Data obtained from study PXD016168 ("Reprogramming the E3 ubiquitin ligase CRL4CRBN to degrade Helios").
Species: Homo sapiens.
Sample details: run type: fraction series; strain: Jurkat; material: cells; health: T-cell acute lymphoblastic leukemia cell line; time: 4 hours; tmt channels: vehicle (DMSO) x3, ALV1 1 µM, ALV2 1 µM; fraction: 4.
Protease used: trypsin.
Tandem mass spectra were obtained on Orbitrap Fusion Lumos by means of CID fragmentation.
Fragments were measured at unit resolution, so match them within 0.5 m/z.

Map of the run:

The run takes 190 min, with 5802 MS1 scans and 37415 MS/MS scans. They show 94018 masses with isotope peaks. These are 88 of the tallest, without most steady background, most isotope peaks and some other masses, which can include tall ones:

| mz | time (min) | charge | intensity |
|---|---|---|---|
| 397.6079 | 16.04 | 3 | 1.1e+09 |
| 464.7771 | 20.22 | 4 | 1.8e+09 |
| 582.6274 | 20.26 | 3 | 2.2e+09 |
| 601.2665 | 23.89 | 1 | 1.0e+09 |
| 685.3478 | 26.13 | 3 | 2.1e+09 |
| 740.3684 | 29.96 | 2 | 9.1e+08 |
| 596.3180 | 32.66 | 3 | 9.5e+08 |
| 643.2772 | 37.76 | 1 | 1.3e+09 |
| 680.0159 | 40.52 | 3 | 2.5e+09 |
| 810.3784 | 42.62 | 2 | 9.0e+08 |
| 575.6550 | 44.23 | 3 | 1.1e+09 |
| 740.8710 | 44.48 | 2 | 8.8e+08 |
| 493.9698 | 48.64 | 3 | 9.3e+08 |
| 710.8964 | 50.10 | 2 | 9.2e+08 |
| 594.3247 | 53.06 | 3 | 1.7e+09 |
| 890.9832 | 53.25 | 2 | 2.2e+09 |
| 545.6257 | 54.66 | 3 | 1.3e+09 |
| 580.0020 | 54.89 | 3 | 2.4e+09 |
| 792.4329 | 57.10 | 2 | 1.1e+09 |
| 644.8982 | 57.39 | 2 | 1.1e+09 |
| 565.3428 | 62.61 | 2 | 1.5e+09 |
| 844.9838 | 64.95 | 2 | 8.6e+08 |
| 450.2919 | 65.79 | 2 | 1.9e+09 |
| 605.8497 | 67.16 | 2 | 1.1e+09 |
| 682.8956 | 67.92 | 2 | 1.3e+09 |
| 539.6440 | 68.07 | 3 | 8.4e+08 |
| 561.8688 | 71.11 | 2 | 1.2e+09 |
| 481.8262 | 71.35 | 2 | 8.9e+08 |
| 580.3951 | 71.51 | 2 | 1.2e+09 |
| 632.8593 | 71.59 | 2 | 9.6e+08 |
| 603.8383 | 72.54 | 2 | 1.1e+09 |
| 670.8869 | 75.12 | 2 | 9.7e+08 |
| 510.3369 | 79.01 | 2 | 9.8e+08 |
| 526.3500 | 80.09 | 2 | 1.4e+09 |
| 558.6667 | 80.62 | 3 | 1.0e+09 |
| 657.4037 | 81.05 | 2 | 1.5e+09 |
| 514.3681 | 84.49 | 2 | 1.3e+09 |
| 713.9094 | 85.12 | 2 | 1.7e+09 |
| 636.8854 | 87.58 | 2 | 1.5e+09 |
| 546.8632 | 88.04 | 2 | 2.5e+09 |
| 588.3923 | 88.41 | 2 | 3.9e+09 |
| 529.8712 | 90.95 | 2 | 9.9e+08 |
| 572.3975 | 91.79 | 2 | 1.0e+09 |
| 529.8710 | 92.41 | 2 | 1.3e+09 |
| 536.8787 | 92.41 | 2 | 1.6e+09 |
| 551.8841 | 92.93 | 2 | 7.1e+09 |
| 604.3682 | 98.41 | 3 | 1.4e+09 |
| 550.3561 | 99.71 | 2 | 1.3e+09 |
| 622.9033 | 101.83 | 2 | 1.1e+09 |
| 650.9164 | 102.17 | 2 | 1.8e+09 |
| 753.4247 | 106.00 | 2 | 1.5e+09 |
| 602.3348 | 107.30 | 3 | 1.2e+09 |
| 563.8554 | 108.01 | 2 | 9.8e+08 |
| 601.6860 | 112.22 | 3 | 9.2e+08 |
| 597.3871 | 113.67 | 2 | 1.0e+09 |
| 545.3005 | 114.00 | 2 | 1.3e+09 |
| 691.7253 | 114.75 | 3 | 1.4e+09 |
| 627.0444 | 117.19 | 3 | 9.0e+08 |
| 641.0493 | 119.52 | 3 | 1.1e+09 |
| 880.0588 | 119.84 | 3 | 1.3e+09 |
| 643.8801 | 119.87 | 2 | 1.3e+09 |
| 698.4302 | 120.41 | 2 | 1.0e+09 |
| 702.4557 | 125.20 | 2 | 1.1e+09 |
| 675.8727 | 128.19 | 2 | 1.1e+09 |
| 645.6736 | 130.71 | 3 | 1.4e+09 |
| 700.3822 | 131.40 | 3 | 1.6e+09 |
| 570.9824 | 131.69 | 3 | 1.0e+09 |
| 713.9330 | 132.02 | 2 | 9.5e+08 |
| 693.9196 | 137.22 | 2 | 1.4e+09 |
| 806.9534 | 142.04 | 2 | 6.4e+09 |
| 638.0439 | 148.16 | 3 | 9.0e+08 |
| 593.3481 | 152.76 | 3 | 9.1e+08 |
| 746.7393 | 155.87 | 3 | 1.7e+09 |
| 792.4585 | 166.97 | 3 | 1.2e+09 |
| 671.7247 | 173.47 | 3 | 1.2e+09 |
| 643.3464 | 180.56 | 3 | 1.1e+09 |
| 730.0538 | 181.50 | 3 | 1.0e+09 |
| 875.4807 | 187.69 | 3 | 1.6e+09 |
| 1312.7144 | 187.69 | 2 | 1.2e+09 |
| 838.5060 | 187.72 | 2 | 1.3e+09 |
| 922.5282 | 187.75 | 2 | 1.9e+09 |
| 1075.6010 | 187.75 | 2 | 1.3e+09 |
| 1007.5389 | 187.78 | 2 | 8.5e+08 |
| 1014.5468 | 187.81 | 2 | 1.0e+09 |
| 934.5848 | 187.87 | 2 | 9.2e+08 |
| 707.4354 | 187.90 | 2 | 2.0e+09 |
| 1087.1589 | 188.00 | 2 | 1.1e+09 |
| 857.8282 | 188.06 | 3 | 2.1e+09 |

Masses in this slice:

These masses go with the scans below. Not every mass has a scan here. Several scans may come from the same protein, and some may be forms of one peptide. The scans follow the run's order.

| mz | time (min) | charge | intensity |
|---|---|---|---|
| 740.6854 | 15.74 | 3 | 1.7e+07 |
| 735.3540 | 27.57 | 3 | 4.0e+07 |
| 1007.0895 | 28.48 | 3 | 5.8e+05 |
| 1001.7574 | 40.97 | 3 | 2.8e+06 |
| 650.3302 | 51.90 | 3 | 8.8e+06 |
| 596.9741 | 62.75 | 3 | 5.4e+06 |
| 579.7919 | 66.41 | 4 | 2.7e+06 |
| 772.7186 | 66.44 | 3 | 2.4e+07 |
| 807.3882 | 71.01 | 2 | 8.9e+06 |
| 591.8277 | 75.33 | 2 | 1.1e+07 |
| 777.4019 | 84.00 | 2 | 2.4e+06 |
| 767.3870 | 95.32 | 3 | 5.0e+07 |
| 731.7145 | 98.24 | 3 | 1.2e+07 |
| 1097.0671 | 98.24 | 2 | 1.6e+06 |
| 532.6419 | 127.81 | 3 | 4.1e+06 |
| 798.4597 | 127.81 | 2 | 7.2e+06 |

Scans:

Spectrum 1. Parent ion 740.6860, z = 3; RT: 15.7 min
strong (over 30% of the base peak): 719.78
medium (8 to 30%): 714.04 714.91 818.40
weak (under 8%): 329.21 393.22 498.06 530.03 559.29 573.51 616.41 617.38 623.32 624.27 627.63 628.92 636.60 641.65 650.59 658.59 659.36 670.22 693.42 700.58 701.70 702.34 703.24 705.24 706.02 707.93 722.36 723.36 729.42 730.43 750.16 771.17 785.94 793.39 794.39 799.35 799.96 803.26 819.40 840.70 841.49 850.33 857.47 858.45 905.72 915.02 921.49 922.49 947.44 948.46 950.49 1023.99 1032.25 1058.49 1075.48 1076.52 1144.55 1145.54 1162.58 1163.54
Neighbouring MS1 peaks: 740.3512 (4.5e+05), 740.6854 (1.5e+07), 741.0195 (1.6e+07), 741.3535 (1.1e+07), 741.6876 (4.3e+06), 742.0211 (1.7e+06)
Sequence: [+229.1629]-SALDSDEQSHQAVTEAM[+15.9949]R
Probability correct: 99%
Peak labels: 616.41: b4, 617.38: b4 M+1, 623.32: y5, 624.27: y5 M+1, 714.04: b11++, 722.36: y6, 793.39: y7, 818.40: b6, 819.40: b6 M+1, 921.49: y8, 947.44: b7, 948.46: b7 M+1, 1075.48: b8, 1145.54: y10, 1162.58: b9

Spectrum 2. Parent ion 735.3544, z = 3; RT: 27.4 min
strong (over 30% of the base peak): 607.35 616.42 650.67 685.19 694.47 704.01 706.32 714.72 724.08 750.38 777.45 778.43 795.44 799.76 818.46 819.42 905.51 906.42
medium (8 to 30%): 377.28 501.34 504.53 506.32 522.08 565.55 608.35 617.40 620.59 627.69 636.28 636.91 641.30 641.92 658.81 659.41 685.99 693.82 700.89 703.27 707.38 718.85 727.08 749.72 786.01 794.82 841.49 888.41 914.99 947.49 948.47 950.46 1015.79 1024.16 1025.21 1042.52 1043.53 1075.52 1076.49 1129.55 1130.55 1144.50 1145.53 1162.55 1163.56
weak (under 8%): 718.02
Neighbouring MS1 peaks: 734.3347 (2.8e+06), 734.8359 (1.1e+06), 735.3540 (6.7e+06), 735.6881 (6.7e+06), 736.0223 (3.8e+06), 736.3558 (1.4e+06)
Against scan 1, the neutral mass is about 15.99 Da lighter. The peaks in common include scan 1's b4, b6, b7, b8 and b9. Moved by the same mass: scan 1's y5 to 607.35, y6 to 706.32, y7 to 777.45, y8 to 905.51, y10 to 1129.55.
Sequence: [+229.1629]-SALDSDEQSHQAVTEAMR
Probability correct: 99%
Peak labels: 377.28: y3, 501.34: b3, 506.32: y4, 522.08: y9++, 565.55: y10++, 607.35: y5, 608.35: y5 M+1, 616.42: b4, 617.40: b4 M+1, 641.30: b10-H2O++, 650.67: b10++, 693.82: y12++, 706.32: y6, 707.38: y6 M+1, 714.72: b11++, 777.45: y7, 794.82: y14++, 799.76: b13++, 818.46: b6, 819.42: b6 M+1, 905.51: y8, 947.49: b7, 1015.79: b17++, 1042.52: y9, 1075.52: b8, 1129.55: y10, 1162.55: b9

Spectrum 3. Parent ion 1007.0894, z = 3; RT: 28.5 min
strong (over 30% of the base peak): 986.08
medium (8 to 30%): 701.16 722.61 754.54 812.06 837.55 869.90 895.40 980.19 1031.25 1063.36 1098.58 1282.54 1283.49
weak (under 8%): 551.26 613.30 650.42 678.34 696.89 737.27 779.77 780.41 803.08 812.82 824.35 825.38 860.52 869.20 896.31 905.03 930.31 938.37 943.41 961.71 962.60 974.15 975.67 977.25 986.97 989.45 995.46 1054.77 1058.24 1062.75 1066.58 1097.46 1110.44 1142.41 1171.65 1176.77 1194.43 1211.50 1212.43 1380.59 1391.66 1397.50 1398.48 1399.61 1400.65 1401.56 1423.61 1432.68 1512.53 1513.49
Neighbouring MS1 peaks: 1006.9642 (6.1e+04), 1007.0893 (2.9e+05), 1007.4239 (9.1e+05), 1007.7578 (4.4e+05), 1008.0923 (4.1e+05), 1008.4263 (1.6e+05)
Sequence: [+229.1629]-RYEPYGM[+15.9949]YSDDDANSDASSVC[+57.0215]SER
Probability correct: 99%
Peak labels: 551.26: y4, 678.34: b3, 737.27: y6, 754.54: b10++, 812.06: b11++, 824.35: y7, 825.38: y7 M+1, 895.40: y8, 896.31: y8 M+1, 905.03: b13++, 995.46: b6, 1063.36: b16++, 1097.46: y10, 1098.58: b17++, 1171.65: y21++, 1194.43: y11-NH3, 1211.50: y11, 1212.43: y11 M+1, 1282.54: y12, 1283.49: y12 M+1, 1397.50: y13, 1398.48: y13 M+1, 1512.53: y14, 1513.49: y14 M+1

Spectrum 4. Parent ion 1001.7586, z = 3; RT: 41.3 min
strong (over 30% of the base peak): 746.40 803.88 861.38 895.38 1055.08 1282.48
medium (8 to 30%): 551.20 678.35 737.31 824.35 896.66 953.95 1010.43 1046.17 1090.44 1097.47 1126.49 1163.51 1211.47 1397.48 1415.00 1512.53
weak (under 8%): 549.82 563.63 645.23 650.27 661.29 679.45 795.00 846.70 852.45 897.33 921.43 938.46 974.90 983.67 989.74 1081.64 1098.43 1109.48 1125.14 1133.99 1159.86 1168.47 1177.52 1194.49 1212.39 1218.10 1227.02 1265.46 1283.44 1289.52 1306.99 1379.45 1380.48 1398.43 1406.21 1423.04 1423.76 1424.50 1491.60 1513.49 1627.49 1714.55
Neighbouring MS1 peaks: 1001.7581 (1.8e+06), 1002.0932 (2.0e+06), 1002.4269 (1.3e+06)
Compared with scan 3, the neutral mass is about 15.99 Da lighter. Shared peaks include that scan's y6, y7, y8, y10, y11, y12, y13 and y14. Shifted by that mass, divided by the ion's charge: that scan's b10++ to 746.40, b11++ to 803.88, b13++ to 896.66, b16++ to 1055.08, b17++ to 1090.44.
Sequence: [+229.1629]-RYEPYGMYSDDDANSDASSVC[+57.0215]SER
Probability correct: 99%
Peak labels: 551.20: y4, 650.27: y5, 661.29: b3-NH3, 678.35: b3, 679.45: b3 M+1, 737.31: y6, 746.40: b10++, 803.88: b11++, 824.35: y7, 852.45: b12-H2O++, 861.38: b12++, 895.38: y8, 896.66: b13++, 921.43: b5-NH3, 938.46: b5, 953.95: b14++, 1010.43: y9, 1046.17: b16-H2O++, 1055.08: b16++, 1090.44: b17++, 1097.47: y10, 1098.43: y10 M+1, 1109.48: b7-NH3, 1126.49: b7, 1133.99: b18++, 1163.51: y21++, 1168.47: b19-H2O++, 1177.52: b19++, 1194.49: y11-NH3, 1211.47: y11, 1212.39: y11 M+1, 1218.10: b20-H2O++, 1227.02: b20++, 1265.46: y12-NH3, 1282.48: y12, 1283.44: y12 M+1, 1289.52: b8, 1306.99: b21++, 1380.48: y13-NH3, 1397.48: y13, 1398.43: y13 M+1, 1415.00: b23++, 1491.60: b10, 1512.53: y14, 1513.49: y14 M+1, 1627.49: y15, 1714.55: y16

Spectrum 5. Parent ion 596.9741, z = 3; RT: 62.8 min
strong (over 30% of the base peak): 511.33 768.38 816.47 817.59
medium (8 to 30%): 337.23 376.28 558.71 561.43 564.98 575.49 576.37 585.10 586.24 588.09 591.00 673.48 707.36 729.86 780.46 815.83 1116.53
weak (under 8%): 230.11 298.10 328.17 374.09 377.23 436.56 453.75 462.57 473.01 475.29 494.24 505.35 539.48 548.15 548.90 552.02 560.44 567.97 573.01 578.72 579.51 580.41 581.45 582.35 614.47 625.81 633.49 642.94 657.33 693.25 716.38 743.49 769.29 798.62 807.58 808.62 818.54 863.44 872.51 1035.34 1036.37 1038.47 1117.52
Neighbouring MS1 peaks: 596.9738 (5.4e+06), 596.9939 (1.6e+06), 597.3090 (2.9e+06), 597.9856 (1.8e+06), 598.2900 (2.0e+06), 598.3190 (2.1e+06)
Sequence: unassigned

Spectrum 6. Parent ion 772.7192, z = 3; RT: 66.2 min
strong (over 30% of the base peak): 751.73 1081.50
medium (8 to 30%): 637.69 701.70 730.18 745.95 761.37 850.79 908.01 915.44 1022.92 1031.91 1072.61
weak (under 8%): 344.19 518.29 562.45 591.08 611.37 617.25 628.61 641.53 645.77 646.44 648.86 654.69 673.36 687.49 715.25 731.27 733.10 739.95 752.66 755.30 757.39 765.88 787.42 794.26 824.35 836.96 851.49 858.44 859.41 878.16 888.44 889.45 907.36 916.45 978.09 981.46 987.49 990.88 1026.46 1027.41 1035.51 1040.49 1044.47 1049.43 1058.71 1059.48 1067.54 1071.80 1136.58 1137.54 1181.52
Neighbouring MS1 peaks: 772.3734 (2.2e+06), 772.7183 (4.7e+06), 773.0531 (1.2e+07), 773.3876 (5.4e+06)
Sequence: [+229.1629]-NPAVYNFTHQGAGLNM[+15.9949]TVH
Probability correct: 99%
Peak labels: 344.19: b1, 611.37: b4, 617.25: y5, 637.69: b9++, 641.53: y12++, 701.70: b10++, 730.18: y6 or b11++, 787.42: y7, 850.79: b14++, 858.44: y8, 888.44: b6, 889.45: b6 M+1, 915.44: y9, 916.45: y9 M+1, 1022.92: b17-H2O++ or b17-NH3++, 1031.91: b17++, 1035.51: b7, 1081.50: b18++, 1136.58: b8

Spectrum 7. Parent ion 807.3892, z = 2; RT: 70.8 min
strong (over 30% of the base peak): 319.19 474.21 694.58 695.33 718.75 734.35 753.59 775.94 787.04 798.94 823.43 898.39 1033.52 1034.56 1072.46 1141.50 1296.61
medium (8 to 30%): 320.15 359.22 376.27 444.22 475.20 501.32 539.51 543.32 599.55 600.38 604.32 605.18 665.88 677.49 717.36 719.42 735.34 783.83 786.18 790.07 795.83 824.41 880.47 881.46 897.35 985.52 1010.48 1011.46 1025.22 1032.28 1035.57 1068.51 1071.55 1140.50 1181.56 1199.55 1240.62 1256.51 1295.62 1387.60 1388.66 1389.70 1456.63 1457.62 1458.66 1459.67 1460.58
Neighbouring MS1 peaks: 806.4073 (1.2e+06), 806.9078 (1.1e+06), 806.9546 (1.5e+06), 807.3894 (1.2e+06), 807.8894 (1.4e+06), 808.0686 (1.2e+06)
Sequence: [+229.1629]-EDMEYIGLDSGR
Probability correct: 99%
Peak labels: 319.19: y3, 359.22: b1, 474.21: b2, 475.20: b2 M+1, 604.32: y6, 605.18: b3, 717.36: y7, 734.35: b4, 735.34: b4 M+1, 880.47: y8, 897.35: b5, 1010.48: b6, 1140.50: y10, 1295.62: b9

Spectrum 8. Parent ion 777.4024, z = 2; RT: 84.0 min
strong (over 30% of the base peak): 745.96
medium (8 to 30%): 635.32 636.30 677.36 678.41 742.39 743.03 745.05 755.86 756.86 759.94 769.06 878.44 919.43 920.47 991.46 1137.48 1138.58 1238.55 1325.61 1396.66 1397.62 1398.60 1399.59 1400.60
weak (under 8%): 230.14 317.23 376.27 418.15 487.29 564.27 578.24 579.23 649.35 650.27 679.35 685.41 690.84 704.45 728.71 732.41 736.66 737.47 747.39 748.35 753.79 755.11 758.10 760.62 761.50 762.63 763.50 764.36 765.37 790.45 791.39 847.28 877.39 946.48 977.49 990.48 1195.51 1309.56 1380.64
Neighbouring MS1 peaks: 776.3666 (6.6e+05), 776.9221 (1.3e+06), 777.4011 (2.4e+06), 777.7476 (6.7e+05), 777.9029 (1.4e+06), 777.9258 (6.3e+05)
Sequence: [+229.1629]-STC[+57.0215]VLEAFGNAR
Probability correct: 99%
Peak labels: 317.23: b1, 418.15: b2, 564.27: y5, 578.24: b3, 579.23: b3 M+1, 635.32: y6, 649.35: a4, 677.36: b4, 747.39: y7-NH3, 748.35: y7-NH3 M+1, 764.36: y7, 790.45: b5, 877.39: y8, 919.43: b6, 990.48: b7, 1137.48: b8, 1138.58: b8 M+1

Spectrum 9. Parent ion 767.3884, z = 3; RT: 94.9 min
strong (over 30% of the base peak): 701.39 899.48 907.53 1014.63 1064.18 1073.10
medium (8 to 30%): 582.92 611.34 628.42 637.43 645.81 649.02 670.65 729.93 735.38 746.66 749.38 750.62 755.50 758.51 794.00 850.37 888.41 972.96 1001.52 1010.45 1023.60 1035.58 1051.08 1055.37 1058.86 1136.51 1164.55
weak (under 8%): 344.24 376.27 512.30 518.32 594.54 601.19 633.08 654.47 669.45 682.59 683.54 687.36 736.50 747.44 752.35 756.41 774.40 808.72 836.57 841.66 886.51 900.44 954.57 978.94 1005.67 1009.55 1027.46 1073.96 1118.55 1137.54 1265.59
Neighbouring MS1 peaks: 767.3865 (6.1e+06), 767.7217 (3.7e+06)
Against scan 6, this peptide measures about 15.99 Da lighter. The peaks in common include that scan's b1, b4, b6, b7, b8, b9++, b10++ and b14++. Shifted by that mass, divided by the ion's charge: that scan's b17++ to 1023.60, b18++ to 1073.10, y5 to 601.19, y9 to 899.48.
Sequence: [+229.1629]-NPAVYNFTHQGAGLNMTVH
Probability correct: 99%
Peak labels: 344.24: b1, 512.30: b3, 582.92: y11++, 601.19: y5, 611.34: b4, 628.42: b9-H2O++, 637.43: b9++, 701.39: b10++, 729.93: b11++, 774.40: b5, 794.00: b13++, 850.37: b14++, 888.41: b6, 899.48: y9, 900.44: y9 M+1, 907.53: b15++, 972.96: b16++, 978.94: y18++, 1010.45: y10-NH3, 1014.63: b17-H2O++, 1023.60: b17++, 1027.46: y10, 1035.58: b7, 1064.18: b18-H2O++, 1073.10: b18++, 1118.55: b8-H2O, 1136.51: b8, 1137.54: b8 M+1, 1164.55: y11, 1265.59: y12

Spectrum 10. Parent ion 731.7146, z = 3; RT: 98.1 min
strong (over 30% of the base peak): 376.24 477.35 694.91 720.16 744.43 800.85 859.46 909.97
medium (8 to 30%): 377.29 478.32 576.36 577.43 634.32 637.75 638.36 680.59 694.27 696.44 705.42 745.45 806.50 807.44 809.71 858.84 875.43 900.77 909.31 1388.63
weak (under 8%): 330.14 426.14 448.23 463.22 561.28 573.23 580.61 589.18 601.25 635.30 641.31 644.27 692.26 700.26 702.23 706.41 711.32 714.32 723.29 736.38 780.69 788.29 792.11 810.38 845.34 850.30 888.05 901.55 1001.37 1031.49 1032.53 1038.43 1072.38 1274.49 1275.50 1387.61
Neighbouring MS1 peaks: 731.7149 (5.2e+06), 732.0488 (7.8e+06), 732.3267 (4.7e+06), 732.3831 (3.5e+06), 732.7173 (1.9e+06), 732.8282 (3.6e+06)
Sequence: [+229.1629]-AM[+15.9949]WPDGQQDITEVTK[+229.1629]
Probability correct: 99%
Peak labels: 376.24: y1, 377.29: y1 M+1, 448.23: b2, 477.35: y2, 478.32: y2 M+1, 576.36: y3, 577.43: y3 M+1, 634.32: b3, 635.30: b3 M+1, 637.75: b9++, 694.27: b10++, 705.42: y4, 780.69: y12++, 800.85: b12-H2O++, 806.50: y5, 807.44: y5 M+1, 809.71: b12++, 858.84: b13++, 875.43: a6, 909.31: b14++, 1031.49: b7, 1032.53: b7 M+1, 1274.49: b9, 1387.61: b10

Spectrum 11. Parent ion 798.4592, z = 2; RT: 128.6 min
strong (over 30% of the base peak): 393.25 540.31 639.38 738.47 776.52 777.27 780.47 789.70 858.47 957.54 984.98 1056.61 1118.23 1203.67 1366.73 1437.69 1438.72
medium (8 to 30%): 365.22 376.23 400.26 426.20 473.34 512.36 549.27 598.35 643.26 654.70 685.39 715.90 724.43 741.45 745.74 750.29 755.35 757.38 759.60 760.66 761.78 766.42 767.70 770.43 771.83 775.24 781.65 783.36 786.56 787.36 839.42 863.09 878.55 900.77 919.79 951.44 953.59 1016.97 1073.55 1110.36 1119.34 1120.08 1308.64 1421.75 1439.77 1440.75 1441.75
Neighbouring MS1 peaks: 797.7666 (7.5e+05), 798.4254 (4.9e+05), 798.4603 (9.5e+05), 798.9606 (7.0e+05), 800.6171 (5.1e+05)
Sequence: [+229.1629]-YFVVTNNQLLR
Probability correct: 99%
Peak labels: 365.22: a1, 393.25: b1, 512.36: a2 or y4-NH3, 540.31: b2, 639.38: b3, 643.26: y5, 738.47: b4, 757.38: y6, 789.70: p-H2O++, 839.42: b5, 858.47: y7, 953.59: b6, 957.54: y8, 1056.61: y9, 1203.67: y10, 1308.64: b9, 1421.75: b10

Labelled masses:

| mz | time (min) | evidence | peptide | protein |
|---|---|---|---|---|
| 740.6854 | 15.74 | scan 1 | [+229.1629]-SALDSDEQSHQAVTEAM[+15.9949]R | MYO1G |
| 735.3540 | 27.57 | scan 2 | [+229.1629]-SALDSDEQSHQAVTEAMR | MYO1G |
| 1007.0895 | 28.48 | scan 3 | [+229.1629]-RYEPYGM[+15.9949]YSDDDANSDASSVC[+57.0215]SER | CLASP1 (or a close relative) |
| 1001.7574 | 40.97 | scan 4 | [+229.1629]-RYEPYGMYSDDDANSDASSVC[+57.0215]SER | CLASP1 (or a close relative) |
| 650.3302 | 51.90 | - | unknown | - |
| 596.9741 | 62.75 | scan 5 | unknown | - |
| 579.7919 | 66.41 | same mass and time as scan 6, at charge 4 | [+229.1629]-NPAVYNFTHQGAGLNM[+15.9949]TVH | MYO1G |
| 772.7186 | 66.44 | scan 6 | [+229.1629]-NPAVYNFTHQGAGLNM[+15.9949]TVH | MYO1G |
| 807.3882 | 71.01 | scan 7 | [+229.1629]-EDMEYIGLDSGR | CLASP1 |
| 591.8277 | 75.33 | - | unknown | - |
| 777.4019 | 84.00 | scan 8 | [+229.1629]-STC[+57.0215]VLEAFGNAR | MYO1G |
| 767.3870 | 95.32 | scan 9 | [+229.1629]-NPAVYNFTHQGAGLNMTVH | MYO1G |
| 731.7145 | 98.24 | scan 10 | [+229.1629]-AM[+15.9949]WPDGQQDITEVTK[+229.1629] | MYO1G |
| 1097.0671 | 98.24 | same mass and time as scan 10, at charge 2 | [+229.1629]-AM[+15.9949]WPDGQQDITEVTK[+229.1629] | MYO1G |
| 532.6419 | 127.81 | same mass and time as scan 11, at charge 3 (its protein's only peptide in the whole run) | [+229.1629]-YFVVTNNQLLR | PARP16 (rests on one peptide) |
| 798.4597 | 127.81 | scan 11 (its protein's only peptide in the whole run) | [+229.1629]-YFVVTNNQLLR | PARP16 (rests on one peptide) |

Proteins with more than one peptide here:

- Scans 1, 2, 6, 8, 9 and 10: 4 peptides of Unconventional myosin-Ig (MYO1G, B0I1T2). These scans cover residues 141-152, 224-260 and 557-571 of its 1018 residues.
- Scans 3, 4 and 7: 2 peptides of Isoform 4 of CLIP-associating protein 1 (CLASP1, Q7Z460-4). These scans cover residues 644-655 and 793-816 of its 1477 residues. 1 of the peptides could also come from a close relative.